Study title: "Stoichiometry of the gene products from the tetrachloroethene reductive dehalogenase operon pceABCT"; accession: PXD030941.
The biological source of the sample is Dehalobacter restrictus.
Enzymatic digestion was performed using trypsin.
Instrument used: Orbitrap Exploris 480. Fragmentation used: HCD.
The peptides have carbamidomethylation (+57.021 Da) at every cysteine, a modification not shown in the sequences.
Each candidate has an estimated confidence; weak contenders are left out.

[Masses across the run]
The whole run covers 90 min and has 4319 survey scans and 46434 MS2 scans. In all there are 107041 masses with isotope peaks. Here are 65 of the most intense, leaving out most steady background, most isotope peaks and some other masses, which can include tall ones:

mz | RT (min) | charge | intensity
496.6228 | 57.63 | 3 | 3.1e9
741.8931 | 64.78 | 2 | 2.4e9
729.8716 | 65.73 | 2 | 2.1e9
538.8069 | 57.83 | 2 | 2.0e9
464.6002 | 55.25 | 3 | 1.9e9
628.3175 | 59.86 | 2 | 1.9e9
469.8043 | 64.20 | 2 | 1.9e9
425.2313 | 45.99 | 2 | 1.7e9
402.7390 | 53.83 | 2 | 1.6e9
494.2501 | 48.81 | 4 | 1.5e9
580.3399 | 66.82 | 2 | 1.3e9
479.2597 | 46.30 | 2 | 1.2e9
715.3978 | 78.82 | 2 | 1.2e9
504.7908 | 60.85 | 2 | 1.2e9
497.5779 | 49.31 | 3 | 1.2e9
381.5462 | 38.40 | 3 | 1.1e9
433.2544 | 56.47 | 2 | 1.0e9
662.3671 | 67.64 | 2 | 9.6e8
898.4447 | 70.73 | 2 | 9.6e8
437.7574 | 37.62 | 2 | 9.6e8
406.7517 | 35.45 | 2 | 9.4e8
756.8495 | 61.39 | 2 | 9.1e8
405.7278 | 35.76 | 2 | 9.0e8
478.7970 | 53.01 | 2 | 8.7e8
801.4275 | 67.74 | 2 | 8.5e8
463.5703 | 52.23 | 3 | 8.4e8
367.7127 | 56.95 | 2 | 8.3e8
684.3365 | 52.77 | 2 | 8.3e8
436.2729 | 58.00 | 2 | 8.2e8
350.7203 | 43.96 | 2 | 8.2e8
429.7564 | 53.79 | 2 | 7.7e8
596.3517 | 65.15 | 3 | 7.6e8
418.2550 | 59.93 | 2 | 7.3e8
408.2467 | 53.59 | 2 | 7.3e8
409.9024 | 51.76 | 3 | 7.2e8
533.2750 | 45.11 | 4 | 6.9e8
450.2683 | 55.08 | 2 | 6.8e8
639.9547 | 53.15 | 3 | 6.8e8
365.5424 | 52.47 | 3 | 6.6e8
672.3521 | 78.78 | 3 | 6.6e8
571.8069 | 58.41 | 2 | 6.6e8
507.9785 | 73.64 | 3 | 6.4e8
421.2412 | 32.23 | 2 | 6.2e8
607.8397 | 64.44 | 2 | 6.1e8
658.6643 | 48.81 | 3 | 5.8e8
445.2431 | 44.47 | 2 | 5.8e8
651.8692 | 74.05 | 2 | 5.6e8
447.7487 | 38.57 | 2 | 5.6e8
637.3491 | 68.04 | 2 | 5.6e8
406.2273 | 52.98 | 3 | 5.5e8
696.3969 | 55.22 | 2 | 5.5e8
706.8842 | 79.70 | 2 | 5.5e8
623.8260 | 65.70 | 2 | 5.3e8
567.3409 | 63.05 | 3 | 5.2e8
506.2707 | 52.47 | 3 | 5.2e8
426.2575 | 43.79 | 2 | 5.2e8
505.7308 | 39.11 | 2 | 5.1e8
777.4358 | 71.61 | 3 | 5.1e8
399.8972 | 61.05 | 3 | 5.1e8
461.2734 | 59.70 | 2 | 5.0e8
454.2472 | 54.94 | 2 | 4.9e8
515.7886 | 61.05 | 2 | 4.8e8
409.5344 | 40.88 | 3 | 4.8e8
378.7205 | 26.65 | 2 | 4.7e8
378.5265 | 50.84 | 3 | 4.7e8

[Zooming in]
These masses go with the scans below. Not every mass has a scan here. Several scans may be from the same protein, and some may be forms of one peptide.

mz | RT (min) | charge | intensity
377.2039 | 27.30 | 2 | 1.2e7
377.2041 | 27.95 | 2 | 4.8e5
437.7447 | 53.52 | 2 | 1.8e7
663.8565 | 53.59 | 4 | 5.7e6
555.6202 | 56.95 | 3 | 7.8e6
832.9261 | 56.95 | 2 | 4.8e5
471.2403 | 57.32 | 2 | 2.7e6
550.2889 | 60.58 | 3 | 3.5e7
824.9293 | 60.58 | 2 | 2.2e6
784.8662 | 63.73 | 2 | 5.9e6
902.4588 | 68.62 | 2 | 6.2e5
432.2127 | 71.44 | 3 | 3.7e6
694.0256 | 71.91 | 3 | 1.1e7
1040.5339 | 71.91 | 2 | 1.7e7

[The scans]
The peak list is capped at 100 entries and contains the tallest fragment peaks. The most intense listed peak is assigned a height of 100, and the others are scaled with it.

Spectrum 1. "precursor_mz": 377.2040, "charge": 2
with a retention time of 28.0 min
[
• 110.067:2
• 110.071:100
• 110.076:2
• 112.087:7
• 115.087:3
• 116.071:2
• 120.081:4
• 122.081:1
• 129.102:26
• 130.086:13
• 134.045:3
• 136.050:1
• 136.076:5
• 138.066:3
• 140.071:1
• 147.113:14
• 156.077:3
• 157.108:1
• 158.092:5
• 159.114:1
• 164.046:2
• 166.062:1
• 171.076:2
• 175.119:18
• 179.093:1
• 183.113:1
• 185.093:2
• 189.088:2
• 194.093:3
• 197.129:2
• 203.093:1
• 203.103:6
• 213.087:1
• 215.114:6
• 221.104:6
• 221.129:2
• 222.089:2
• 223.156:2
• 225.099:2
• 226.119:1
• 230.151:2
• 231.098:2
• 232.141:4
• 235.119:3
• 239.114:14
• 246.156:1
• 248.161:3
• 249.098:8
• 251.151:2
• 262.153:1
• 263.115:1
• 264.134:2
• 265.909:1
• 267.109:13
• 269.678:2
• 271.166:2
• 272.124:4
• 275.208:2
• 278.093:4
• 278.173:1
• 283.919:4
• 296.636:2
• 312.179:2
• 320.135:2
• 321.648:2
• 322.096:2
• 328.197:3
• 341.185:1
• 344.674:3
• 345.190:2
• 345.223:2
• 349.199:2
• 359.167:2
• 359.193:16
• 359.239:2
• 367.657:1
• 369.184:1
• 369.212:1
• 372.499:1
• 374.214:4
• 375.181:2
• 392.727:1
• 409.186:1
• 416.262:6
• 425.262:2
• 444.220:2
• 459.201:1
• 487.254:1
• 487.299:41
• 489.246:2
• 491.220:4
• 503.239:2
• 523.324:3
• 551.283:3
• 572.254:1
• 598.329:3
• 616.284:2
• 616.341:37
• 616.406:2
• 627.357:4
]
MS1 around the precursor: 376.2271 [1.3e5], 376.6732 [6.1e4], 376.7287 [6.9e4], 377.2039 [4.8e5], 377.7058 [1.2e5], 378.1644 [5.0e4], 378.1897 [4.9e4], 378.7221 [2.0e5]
Call: HEIAAGR
Match confidence: tentative, 60%
Other contenders: EHIAAGR - doubtful, 15%
The order of two neighbouring residues is in doubt.
Explained peaks for the leading candidate:
175.119 y1
232.141 y2
374.214 y4
487.299 y5
616.341 y6
267.109 b2
226.119 b4++
157.108 y1-H2O
158.092 y1-NH3
215.114 y2-NH3
598.329 y6-H2O
249.098 b2-H2O
239.114 a2
110.071 imm H
112.087 imm R-NH3

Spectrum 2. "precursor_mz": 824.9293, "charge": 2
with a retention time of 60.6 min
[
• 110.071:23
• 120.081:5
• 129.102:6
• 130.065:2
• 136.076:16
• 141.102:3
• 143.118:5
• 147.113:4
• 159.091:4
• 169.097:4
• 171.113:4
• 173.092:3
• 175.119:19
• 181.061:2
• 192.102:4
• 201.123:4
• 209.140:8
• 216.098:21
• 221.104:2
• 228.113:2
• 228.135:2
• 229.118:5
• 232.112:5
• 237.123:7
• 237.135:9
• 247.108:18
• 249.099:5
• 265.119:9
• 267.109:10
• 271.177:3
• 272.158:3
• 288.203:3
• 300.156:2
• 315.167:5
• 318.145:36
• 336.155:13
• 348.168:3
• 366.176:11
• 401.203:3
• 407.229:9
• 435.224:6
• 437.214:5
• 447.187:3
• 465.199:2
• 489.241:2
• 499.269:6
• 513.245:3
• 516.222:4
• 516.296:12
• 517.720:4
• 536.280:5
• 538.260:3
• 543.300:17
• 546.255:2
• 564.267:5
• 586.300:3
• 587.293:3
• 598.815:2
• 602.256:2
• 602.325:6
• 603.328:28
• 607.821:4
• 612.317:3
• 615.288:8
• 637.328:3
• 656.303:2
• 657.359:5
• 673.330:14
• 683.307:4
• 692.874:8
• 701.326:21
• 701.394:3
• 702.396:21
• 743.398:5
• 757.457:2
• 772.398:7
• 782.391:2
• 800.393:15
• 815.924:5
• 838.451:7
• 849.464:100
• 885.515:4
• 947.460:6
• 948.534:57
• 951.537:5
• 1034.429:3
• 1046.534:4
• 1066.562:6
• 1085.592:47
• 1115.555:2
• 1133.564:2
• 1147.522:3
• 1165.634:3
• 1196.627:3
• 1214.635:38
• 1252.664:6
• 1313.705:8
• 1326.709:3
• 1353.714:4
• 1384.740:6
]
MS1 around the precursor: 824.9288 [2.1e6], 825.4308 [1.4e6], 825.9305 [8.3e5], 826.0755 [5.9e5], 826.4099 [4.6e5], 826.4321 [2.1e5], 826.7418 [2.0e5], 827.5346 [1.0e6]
Call: YTAVEHVFVSPMLR
Match confidence: confident, 99%
Other contenders: n/a
Protein: Histidine phosphatase family protein (GQ588_08415, A0A857DH71)
Explained peaks:
175.119 y1
288.203 y2
516.296 y4
603.328 y5
702.396 y6
849.464 y7
948.534 y8
1085.592 y9
543.300 y9++
1214.635 y10
607.821 y10++
1313.705 y11
657.359 y11++
1384.740 y12
692.874 y12++
743.398 y13++
265.119 b2
336.155 b3
435.224 b4
564.267 b5
701.326 b6
800.393 b7
947.460 b8
1046.534 b9
1133.564 b10
271.177 y2-NH3
499.269 y4-NH3
586.300 y5-NH3
1196.627 y10-H2O
598.815 y10-H2O++
247.108 b2-H2O
318.145 b3-H2O
546.255 b5-H2O
1115.555 b10-H2O
237.123 a2
407.229 a4
673.330 a6
772.398 a7
815.924 parent-H2O++
143.118 internal AV-CO
171.113 internal AV
173.092 internal TA
201.123 internal VE-CO
209.140 internal HV-CO
229.118 internal VE
237.135 internal HV
249.099 internal EH-H2O
267.109 internal EH
272.158 internal TAV
300.156 internal AVE
348.168 internal VEH-H2O
366.176 internal VEH
401.203 internal TAVE
437.214 internal AVEH
513.245 internal EHVF
110.071 imm H
120.081 imm F
136.076 imm Y

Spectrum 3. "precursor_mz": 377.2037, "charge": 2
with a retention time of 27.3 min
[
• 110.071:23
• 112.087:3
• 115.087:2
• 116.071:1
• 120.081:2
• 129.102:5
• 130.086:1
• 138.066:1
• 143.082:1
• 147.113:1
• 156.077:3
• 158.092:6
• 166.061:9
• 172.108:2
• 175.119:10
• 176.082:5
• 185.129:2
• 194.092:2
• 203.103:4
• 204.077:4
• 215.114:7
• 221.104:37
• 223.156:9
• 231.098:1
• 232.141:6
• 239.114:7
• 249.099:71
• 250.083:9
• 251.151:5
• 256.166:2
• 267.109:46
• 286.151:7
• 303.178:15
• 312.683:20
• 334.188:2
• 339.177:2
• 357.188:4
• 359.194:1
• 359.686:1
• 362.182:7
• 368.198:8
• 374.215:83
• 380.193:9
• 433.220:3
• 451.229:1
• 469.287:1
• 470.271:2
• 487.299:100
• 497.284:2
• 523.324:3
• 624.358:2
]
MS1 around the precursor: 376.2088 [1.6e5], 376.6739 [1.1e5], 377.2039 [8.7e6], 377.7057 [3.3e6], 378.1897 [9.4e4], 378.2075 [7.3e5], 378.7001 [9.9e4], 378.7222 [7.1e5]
Call: EHIAAGR
Match confidence: confident, 99%
Other contenders: n/a
Protein: Histidine phosphatase family protein (GQ588_08415, A0A857DH71)
Explained peaks:
175.119 y1
232.141 y2
303.178 y3
374.215 y4
487.299 y5
624.358 y6
312.683 y6++
267.109 b2
380.193 b3
451.229 b4
158.092 y1-NH3
215.114 y2-NH3
286.151 y3-NH3
357.188 y4-NH3
470.271 y5-NH3
249.099 b2-H2O
362.182 b3-H2O
433.220 b4-H2O
239.114 a2
368.198 parent-H2O++
115.087 internal AA-CO
143.082 internal AA
185.129 internal IA
223.156 internal HI-CO
251.151 internal HI
256.166 internal IAA
110.071 imm H
112.087 imm R-NH3

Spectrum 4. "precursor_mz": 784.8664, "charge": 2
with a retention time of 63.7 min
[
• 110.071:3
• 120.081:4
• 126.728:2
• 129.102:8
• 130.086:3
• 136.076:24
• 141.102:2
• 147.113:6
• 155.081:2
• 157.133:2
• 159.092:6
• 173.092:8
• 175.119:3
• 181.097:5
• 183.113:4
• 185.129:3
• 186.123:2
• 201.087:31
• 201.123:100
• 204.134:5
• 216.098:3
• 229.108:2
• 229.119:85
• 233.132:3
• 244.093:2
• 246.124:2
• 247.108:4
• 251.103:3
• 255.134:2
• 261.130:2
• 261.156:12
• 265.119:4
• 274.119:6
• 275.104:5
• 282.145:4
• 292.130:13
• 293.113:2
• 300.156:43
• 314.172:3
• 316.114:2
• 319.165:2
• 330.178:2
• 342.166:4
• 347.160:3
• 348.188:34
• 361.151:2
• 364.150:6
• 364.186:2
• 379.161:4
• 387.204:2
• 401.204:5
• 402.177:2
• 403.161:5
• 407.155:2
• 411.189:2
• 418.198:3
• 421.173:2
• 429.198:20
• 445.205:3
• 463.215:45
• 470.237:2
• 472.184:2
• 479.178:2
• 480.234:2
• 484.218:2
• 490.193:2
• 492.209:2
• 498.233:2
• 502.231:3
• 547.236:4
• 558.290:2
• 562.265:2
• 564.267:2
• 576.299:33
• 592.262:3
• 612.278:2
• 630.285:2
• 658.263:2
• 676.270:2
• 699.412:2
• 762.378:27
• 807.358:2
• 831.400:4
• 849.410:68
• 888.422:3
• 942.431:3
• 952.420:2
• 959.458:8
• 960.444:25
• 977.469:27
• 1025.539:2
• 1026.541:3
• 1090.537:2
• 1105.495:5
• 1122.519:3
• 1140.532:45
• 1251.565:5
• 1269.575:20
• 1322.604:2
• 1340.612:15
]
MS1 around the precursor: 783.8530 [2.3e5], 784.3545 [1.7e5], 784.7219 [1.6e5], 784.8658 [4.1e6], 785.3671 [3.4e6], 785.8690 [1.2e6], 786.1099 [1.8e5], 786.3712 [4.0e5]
Call: DLAEYQSWIDSGGK
Match confidence: confident, 99%
Other contenders: n/a
Protein: Histidine phosphatase family protein (GQ588_08415, A0A857DH71)
Explained peaks:
147.113 y1
204.134 y2
261.156 y3
348.188 y4
463.215 y5
576.299 y6
762.378 y7
849.410 y8
977.469 y9
1140.532 y10
1269.575 y11
1340.612 y12
229.119 b2
300.156 b3
429.198 b4
592.262 b5
807.358 b7
129.102 y1-H2O
130.086 y1-NH3
186.123 y2-H2O
330.178 y4-H2O
445.205 y5-H2O
558.290 y6-H2O
831.400 y8-H2O
959.458 y9-H2O
960.444 y9-NH3
480.234 y9-H2O++
1122.519 y10-H2O
1251.565 y11-H2O
1322.604 y12-H2O
282.145 b3-H2O
411.189 b4-H2O
201.123 a2
401.204 a4
564.267 a5
157.133 internal LA-CO
173.092 internal AE-CO
185.129 internal LA
201.087 internal AE
216.098 internal QS
246.124 internal SW-CO
265.119 internal EY-CO
274.119 internal SW
275.104 internal EY-H2O
292.130 internal YQ
293.113 internal EY
314.172 internal LAE
361.151 internal YQS-H2O
364.150 internal AEY
379.161 internal YQS
387.204 internal SWI
402.177 internal QSW
403.161 internal EYQ-H2O
421.173 internal EYQ
492.209 internal AEYQ
502.231 internal SWID
136.076 imm Y
159.092 imm W

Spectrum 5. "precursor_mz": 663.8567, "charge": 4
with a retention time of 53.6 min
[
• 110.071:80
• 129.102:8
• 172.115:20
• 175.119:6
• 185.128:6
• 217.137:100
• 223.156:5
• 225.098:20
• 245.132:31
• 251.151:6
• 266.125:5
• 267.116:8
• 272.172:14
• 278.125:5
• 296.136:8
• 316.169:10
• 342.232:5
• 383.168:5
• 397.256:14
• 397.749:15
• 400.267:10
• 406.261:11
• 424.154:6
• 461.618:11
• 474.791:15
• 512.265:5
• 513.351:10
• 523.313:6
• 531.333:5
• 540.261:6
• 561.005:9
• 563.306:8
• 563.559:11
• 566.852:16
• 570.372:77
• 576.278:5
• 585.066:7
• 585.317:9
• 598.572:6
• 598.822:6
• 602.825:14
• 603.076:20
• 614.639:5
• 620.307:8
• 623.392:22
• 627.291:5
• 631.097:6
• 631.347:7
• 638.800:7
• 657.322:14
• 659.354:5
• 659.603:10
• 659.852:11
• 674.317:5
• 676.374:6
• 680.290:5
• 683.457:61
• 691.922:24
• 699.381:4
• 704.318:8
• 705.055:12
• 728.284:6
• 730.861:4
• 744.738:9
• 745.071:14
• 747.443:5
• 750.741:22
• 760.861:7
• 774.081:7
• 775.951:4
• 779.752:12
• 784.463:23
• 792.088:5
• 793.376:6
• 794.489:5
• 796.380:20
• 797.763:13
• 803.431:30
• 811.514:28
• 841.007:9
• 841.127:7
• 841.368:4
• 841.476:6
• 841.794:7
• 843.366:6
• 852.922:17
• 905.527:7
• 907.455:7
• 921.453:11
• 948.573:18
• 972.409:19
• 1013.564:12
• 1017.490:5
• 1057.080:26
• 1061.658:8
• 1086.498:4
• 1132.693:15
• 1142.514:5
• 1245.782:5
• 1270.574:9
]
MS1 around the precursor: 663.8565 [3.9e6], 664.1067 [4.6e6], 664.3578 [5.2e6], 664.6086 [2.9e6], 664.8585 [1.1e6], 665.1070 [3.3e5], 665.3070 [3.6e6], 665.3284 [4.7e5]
Call: unknown

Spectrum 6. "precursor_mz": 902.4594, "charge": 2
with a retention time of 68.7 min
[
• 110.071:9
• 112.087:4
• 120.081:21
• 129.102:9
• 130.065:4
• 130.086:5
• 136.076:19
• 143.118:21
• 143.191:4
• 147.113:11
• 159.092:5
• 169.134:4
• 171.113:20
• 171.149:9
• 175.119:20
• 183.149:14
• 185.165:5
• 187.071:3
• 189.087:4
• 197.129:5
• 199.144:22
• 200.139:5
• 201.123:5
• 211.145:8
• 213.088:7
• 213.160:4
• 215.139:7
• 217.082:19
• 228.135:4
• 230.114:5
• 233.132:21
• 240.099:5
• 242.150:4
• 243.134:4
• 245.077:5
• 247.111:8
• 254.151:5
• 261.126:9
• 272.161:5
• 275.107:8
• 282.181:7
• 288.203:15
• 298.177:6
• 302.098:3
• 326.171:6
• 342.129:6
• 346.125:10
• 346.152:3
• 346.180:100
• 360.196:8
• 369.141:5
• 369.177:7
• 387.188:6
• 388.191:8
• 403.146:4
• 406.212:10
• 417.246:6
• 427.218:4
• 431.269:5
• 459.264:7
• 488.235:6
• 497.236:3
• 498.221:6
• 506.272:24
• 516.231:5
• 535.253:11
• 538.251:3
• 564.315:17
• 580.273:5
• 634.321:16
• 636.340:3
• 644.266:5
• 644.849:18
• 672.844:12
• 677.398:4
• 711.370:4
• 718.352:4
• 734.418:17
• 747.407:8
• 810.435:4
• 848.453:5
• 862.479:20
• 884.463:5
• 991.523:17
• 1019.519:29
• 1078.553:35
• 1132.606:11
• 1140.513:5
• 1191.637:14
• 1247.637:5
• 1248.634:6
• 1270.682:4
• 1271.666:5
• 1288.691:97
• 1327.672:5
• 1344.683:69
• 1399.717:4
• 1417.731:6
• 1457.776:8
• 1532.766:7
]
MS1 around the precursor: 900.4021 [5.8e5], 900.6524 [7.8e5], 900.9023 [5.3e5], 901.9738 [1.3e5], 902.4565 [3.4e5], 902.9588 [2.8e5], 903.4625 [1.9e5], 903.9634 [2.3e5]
Call: GITDEPLSEQGIFELR
Match confidence: confident, 99%
Other contenders: n/a
Protein: Histidine phosphatase family protein (GQ588_08415, A0A857DH71)
Explained peaks:
175.119 y1
288.203 y2
417.246 y3
564.315 y4
677.398 y5
734.418 y6
862.479 y7
991.523 y8
1078.553 y9
1191.637 y10
1288.691 y11
644.849 y11++
1417.731 y12
1532.766 y13
171.113 b2
272.161 b3
387.188 b4
516.231 b5
1270.682 y11-H2O
1271.666 y11-NH3
636.340 y11-NH3++
1399.717 y12-H2O
254.151 b3-H2O
369.177 b4-H2O
498.221 b5-H2O
143.118 a2
488.235 a5
298.177 internal PLS
342.129 internal DEP
346.125 internal TDE
427.218 internal EPLS
112.087 imm R-NH3
120.081 imm F

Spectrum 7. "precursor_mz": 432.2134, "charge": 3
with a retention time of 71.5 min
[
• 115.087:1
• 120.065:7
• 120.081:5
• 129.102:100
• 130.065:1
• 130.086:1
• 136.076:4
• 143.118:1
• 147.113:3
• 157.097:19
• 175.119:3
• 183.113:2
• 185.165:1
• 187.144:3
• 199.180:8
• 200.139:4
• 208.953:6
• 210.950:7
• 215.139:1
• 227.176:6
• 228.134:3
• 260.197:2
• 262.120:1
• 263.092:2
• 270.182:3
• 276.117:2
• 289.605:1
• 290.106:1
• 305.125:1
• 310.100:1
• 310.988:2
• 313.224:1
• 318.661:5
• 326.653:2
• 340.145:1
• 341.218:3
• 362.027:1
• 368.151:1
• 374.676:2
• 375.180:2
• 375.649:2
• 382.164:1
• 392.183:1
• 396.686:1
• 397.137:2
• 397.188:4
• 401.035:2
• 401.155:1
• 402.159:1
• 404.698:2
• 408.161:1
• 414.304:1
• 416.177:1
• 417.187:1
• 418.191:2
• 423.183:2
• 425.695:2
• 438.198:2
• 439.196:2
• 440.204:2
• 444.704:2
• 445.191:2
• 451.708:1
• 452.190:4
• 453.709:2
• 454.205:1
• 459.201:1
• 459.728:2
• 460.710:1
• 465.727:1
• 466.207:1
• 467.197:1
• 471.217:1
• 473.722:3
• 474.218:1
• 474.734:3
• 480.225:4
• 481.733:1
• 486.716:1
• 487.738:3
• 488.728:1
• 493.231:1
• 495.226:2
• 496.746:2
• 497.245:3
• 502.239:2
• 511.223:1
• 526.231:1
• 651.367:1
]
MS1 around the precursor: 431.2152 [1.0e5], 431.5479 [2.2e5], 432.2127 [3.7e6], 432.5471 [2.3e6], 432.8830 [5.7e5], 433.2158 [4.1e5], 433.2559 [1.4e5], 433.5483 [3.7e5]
Call: none found

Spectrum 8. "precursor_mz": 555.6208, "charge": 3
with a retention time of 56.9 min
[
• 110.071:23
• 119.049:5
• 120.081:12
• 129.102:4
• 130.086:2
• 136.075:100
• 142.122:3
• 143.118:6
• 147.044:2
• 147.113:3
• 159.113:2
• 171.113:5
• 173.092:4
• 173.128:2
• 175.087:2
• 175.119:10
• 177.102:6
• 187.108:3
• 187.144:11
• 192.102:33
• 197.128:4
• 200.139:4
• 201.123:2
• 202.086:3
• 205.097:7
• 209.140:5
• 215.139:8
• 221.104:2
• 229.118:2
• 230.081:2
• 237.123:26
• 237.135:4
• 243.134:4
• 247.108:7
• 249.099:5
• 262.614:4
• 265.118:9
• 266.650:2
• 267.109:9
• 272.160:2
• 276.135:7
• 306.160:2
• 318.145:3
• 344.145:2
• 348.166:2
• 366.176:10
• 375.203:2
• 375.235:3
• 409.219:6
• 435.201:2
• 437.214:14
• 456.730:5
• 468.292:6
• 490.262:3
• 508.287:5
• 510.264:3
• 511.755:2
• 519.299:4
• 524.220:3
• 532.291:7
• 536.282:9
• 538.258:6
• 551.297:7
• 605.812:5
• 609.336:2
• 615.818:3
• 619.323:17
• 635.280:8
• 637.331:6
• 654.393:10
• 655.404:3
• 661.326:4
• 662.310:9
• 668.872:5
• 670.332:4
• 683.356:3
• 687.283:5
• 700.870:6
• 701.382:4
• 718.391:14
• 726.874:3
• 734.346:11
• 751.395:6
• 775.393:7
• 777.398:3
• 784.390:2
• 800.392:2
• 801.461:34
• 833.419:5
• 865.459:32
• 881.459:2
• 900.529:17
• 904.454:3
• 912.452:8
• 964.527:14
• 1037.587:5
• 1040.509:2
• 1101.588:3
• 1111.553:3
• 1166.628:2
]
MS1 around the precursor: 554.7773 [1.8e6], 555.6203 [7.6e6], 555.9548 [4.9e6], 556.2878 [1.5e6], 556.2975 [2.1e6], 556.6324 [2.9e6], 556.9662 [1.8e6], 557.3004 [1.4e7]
Against scan 2, the neutral mass is about 16.00 Da heavier. Recurring here: scan 2's b2, b7 and y1. Shifted by that mass: that scan's y4 to 532.291, y5 to 619.323, y6 to 718.391, y7 to 865.459, y8 to 964.527.
Call: YTAVEHVFVSPM(ox)LR
Match confidence: confident, 99%
Other contenders: n/a
Protein: Histidine phosphatase family protein (GQ588_08415, A0A857DH71)
Explained peaks:
175.119 y1
532.291 y4
266.650 y4++
619.323 y5
718.391 y6
865.459 y7
964.527 y8
1101.588 y9
551.297 y9++
700.870 y12++
751.395 y13++
265.118 b2
800.392 b7
468.292 y4-CH4SO
654.393 y6-CH4SO
801.461 y7-CH4SO
900.529 y8-CH4SO
1037.587 y9-CH4SO
519.299 y9-CH4SO++
1166.628 y10-CH4SO
668.872 y12-CH4SO++
247.108 b2-H2O
318.145 b3-H2O
237.123 a2
143.118 internal AV-CO
159.113 internal VS-CO
171.113 internal AV
173.092 internal TA
187.108 internal VS
201.123 internal VE-CO
209.140 internal HV-CO
229.118 internal VE
237.135 internal HV
249.099 internal EH-H2O
267.109 internal EH
272.160 internal TAV
348.166 internal VEH-H2O
366.176 internal VEH
437.214 internal AVEH
110.071 imm H
120.081 imm F
136.075 imm Y
Probably co-isolated: GFAVVAEEMR, 2+, precursor 554.78. Ions: b2 205.097, b3 276.135, y2 306.160, b4 375.203, y3 435.201, y5 635.280, y6 734.346, y7 833.419, y8 904.454

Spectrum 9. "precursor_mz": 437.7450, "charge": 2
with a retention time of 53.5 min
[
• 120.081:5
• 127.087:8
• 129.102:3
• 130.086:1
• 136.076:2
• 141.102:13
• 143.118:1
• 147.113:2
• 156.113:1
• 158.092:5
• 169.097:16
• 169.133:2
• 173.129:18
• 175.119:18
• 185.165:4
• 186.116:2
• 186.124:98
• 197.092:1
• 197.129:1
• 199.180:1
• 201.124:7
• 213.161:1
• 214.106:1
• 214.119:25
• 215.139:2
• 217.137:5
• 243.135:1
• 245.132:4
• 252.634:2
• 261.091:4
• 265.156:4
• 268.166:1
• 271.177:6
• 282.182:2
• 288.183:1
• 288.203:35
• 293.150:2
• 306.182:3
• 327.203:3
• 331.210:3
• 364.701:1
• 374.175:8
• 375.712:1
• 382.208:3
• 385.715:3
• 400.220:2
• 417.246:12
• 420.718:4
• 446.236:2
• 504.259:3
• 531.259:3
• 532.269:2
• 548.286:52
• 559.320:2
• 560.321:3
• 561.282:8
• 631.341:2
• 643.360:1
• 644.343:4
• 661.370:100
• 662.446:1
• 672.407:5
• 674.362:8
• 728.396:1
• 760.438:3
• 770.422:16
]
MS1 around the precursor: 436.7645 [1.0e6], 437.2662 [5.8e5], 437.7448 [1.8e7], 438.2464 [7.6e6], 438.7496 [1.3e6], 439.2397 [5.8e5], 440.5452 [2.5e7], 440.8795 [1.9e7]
Call: NVIMEIR
Match confidence: confident, 99%
Other contenders: n/a
Explained peaks:
175.119 y1
288.203 y2
417.246 y3
548.286 y4
661.370 y5
760.438 y6
214.119 b2
327.203 b3
158.092 y1-NH3
271.177 y2-NH3
400.220 y3-NH3
531.259 y4-NH3
643.360 y5-H2O
644.343 y5-NH3
197.092 b2-NH3
186.124 a2
185.165 internal VI-CO
213.161 internal VI
215.139 internal EI-CO
217.137 internal IM-CO
243.135 internal EI
245.132 internal IM
261.091 internal ME
374.175 internal IME

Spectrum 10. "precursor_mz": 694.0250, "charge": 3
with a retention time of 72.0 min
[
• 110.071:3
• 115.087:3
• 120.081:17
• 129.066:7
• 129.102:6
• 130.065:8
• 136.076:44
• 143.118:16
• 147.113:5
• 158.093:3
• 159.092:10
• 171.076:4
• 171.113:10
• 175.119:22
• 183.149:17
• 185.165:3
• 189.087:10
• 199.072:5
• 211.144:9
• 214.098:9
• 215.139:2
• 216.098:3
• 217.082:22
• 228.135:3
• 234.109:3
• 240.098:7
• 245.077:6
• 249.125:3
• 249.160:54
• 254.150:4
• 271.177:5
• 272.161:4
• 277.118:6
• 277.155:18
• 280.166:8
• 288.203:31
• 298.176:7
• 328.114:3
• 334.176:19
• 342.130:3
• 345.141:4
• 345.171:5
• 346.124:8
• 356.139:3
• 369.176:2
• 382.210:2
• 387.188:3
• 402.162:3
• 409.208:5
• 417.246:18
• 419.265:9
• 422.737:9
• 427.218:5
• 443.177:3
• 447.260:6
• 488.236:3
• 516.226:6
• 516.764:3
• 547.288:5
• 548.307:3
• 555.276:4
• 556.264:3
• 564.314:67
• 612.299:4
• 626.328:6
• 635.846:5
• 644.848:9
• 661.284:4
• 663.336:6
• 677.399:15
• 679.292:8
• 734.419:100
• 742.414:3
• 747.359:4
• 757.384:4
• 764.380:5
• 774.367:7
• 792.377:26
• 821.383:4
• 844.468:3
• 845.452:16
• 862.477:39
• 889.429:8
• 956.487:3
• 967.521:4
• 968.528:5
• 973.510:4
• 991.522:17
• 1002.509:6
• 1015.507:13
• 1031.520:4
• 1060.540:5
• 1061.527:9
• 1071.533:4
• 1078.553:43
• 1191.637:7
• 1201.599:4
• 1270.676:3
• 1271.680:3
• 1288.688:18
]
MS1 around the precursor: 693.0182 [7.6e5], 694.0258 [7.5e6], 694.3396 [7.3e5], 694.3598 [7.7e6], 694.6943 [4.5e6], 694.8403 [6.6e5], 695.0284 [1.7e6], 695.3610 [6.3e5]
Compared with scan 6, this peptide measures about 276.15 Da heavier. Recurring here: that scan's y5, y6, y7, y8, y9, y10, y11 and y11++. Moved by the same mass: scan 6's b2 to 447.260 (b4 here), b3 to 548.307 (b5 here), b4 to 663.336 (b6 here), b5 to 792.377 (b7 here).
Call: YIGITDEPLSEQGIFELR
Match confidence: confident, 99%
Other contenders: n/a
Protein: Histidine phosphatase family protein (GQ588_08415, A0A857DH71)
Explained peaks:
175.119 y1
288.203 y2
417.246 y3
564.314 y4
677.399 y5
734.419 y6
862.477 y7
991.522 y8
1078.553 y9
1191.637 y10
1288.688 y11
644.848 y11++
277.155 b2
334.176 b3
447.260 b4
548.307 b5
663.336 b6
792.377 b7
889.429 b8
1002.509 b9
158.093 y1-NH3
271.177 y2-NH3
547.288 y4-NH3
844.468 y7-H2O
845.452 y7-NH3
422.737 y7-H2O++
973.510 y8-H2O
1060.540 y9-H2O
1061.527 y9-NH3
1270.676 y11-H2O
635.846 y11-H2O++
774.367 b7-H2O
1071.533 b10-H2O
249.160 a2
419.265 a4
764.380 a7
143.118 internal IG-CO
171.113 internal IG
183.149 internal PL-CO
189.087 internal TD-CO
199.072 internal TD-H2O
211.144 internal PL
215.139 internal IT
217.082 internal TD
245.077 internal DE
249.125 internal FE-CO
254.150 internal GIT-H2O
272.161 internal GIT
277.118 internal FE
280.166 internal PLS-H2O
298.176 internal PLS
328.114 internal TDE-H2O
342.130 internal DEP
345.141 internal SEQ
346.124 internal TDE
387.188 internal GITD
402.162 internal SEQG
427.218 internal EPLS
443.177 internal TDEP
555.276 internal PLSEQ
612.299 internal PLSEQG
120.081 imm F
136.076 imm Y
1271.680 y11-H2O 13C

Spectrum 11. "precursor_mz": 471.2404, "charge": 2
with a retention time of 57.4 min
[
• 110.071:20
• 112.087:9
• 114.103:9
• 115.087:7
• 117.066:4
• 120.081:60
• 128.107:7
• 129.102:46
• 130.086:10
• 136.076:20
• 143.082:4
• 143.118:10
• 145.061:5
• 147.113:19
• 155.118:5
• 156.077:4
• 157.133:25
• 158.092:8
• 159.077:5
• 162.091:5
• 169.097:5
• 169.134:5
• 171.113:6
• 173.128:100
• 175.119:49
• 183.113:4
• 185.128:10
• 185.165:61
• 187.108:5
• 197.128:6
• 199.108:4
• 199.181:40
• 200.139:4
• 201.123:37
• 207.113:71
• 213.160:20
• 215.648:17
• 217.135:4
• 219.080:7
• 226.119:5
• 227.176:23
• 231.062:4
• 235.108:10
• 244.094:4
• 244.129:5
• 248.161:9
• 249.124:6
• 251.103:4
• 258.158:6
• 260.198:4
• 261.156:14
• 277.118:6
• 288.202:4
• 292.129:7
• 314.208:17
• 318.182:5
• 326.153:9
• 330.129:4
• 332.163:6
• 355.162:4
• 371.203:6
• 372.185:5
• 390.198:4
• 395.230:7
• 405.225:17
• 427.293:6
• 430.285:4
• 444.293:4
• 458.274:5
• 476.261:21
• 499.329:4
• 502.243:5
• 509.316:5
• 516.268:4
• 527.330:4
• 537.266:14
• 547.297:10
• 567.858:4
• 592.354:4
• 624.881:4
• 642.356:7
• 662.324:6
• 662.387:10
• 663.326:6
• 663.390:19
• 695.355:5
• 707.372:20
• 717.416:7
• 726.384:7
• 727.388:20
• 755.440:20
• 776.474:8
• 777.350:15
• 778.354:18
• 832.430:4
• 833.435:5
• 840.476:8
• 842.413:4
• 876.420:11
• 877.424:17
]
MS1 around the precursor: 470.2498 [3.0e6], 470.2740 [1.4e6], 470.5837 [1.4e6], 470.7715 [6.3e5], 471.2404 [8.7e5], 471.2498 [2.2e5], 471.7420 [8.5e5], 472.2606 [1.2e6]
Call: SFGIFENK
Match confidence: fairly confident, 85%
Other contenders: n/a
Protein: Histidine phosphatase family protein (GQ588_08415, A0A857DH71)
Explained peaks:
147.113 y1
261.156 y2
390.198 y3
537.266 y4
707.372 y6
235.108 b2
292.129 b3
129.102 y1-H2O
130.086 y1-NH3
244.129 y2-NH3
372.185 y3-H2O
777.350 b7-H2O
207.113 a2
318.182 internal FGI
120.081 imm F

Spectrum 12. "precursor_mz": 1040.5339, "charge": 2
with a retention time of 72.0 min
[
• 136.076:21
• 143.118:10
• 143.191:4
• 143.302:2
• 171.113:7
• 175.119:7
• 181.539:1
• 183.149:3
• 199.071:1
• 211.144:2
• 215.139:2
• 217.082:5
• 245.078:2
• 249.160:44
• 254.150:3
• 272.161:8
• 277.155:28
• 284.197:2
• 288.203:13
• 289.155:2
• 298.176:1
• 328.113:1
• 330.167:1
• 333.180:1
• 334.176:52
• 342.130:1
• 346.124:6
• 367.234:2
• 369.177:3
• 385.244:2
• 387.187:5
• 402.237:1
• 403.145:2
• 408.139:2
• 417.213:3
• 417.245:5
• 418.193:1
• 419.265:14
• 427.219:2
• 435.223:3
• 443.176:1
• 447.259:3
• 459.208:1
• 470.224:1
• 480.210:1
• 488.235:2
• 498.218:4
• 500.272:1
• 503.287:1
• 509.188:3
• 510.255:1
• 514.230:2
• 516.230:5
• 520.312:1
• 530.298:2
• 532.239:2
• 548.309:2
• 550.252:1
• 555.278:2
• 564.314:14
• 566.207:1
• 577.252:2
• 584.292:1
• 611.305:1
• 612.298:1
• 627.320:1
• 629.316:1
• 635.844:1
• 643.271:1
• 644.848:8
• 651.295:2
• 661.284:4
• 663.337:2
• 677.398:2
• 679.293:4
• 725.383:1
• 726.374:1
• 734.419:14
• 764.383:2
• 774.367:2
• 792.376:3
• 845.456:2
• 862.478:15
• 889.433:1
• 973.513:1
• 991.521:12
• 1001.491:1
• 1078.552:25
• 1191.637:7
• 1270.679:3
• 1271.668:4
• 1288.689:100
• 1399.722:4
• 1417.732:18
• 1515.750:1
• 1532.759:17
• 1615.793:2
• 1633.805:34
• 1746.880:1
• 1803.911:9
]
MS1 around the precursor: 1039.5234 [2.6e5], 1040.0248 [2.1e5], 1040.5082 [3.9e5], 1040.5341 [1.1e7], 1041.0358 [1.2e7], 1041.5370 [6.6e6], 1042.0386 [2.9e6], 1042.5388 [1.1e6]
The same neutral mass as scan 10, at another charge and at about the same time. The peaks in common include scan 10's y5, y6, y7, y8, y9, y10, y11 and y11++.
Call: YIGITDEPLSEQGIFELR
Match confidence: confident, 99%
Other contenders: n/a
Protein: Histidine phosphatase family protein (GQ588_08415, A0A857DH71)
Explained peaks:
175.119 y1
288.203 y2
417.245 y3
564.314 y4
677.398 y5
734.419 y6
862.478 y7
991.521 y8
1078.552 y9
1191.637 y10
1288.689 y11
644.848 y11++
1417.732 y12
1532.759 y13
1633.805 y14
1746.880 y15
1803.911 y16
277.155 b2
334.176 b3
447.259 b4
548.309 b5
663.337 b6
792.376 b7
889.433 b8
845.456 y7-NH3
973.513 y8-H2O
1270.679 y11-H2O
1271.668 y11-NH3
635.844 y11-H2O++
1399.722 y12-H2O
1615.793 y14-H2O
530.298 b5-H2O
774.367 b7-H2O
249.160 a2
419.265 a4
520.312 a5
764.383 a7
143.118 internal IG-CO
171.113 internal IG
183.149 internal PL-CO
199.071 internal TD-H2O
211.144 internal PL
215.139 internal IT
217.082 internal TD
245.078 internal DE
254.150 internal GIT-H2O
272.161 internal GIT
284.197 internal IGI
298.176 internal PLS
328.113 internal TDE-H2O
330.167 internal ITD
342.130 internal DEP
346.124 internal TDE
385.244 internal IGIT
387.187 internal GITD
427.219 internal EPLS
443.176 internal TDEP
459.208 internal ITDE
503.287 internal IFEL
555.278 internal PLSEQ
612.298 internal PLSEQG
136.076 imm Y

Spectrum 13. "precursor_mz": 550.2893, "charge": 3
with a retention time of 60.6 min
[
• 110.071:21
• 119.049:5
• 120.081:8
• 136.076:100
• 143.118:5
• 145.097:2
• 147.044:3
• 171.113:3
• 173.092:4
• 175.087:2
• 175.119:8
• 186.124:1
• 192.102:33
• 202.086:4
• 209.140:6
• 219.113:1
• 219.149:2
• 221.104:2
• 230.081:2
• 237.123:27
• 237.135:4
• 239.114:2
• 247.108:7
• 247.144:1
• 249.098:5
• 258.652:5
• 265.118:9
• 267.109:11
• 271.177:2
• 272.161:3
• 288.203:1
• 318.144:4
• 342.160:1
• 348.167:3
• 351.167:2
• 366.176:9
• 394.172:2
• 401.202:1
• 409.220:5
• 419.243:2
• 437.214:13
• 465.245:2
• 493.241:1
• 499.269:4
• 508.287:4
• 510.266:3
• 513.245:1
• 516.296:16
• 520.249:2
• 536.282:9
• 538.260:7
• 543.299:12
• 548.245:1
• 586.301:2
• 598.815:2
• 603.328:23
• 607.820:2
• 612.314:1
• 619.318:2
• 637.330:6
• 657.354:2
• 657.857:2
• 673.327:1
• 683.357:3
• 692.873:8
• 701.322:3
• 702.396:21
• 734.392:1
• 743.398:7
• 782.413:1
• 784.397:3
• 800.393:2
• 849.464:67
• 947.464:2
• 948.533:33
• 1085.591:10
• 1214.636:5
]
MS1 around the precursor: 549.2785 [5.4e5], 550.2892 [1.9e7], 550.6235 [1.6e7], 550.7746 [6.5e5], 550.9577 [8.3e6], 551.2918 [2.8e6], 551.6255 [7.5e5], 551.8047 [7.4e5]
The same neutral mass as scan 2, at another charge and at about the same time. Shared peaks include that scan's y8, y9, y9++, y10, y10++, y11++, y12++ and y13++.
Call: YTAVEHVFVSPMLR
Match confidence: confident, 99%
Other contenders: n/a
Protein: Histidine phosphatase family protein (GQ588_08415, A0A857DH71)
Explained peaks:
175.119 y1
288.203 y2
419.243 y3
516.296 y4
258.652 y4++
603.328 y5
702.396 y6
849.464 y7
948.533 y8
1085.591 y9
543.299 y9++
1214.636 y10
607.820 y10++
657.354 y11++
692.873 y12++
743.398 y13++
265.118 b2
701.322 b6
351.167 b6++
800.393 b7
947.464 b8
271.177 y2-NH3
499.269 y4-NH3
586.301 y5-NH3
598.815 y10-H2O++
734.392 y13-H2O++
247.108 b2-H2O
318.144 b3-H2O
342.160 b6-H2O++
237.123 a2
673.327 a6
143.118 internal AV-CO
145.097 internal TA-CO
171.113 internal AV
173.092 internal TA
209.140 internal HV-CO
219.149 internal VF-CO
237.135 internal HV
239.114 internal EH-CO
247.144 internal VF
249.098 internal EH-H2O
267.109 internal EH
272.161 internal TAV
348.167 internal VEH-H2O
366.176 internal VEH
401.202 internal TAVE
437.214 internal AVEH
465.245 internal VEHV
513.245 internal EHVF
110.071 imm H
120.081 imm F
136.076 imm Y
657.857 y11++ 13C

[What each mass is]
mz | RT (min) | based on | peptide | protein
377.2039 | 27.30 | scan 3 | EHIAAGR | Histidine phosphatase family protein (A0A857DH71)
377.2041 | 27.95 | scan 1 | HEIAAGR (uncertain) | -
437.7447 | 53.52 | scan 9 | NVIMEIR | -
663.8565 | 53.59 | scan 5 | unlabelled | -
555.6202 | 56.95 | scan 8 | YTAVEHVFVSPM(ox)LR | Histidine phosphatase family protein (A0A857DH71)
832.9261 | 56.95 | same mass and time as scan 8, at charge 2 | YTAVEHVFVSPM(ox)LR | Histidine phosphatase family protein (A0A857DH71)
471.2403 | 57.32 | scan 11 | SFGIFENK | Histidine phosphatase family protein (A0A857DH71)
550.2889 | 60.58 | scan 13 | YTAVEHVFVSPMLR | Histidine phosphatase family protein (A0A857DH71)
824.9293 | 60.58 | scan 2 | YTAVEHVFVSPMLR | Histidine phosphatase family protein (A0A857DH71)
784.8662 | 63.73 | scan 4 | DLAEYQSWIDSGGK | Histidine phosphatase family protein (A0A857DH71)
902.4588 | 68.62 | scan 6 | GITDEPLSEQGIFELR | Histidine phosphatase family protein (A0A857DH71)
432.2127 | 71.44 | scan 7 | unlabelled | -
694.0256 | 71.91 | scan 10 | YIGITDEPLSEQGIFELR | Histidine phosphatase family protein (A0A857DH71)
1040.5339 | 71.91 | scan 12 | YIGITDEPLSEQGIFELR | Histidine phosphatase family protein (A0A857DH71)

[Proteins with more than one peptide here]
- Scans 2, 3, 4, 6, 8, 10, 11, 12 and 13: 6 peptides of Histidine phosphatase family protein (GQ588_08415, A0A857DH71). These scans cover residues 21-59, 83-90 and 97-110 of its 200 residues.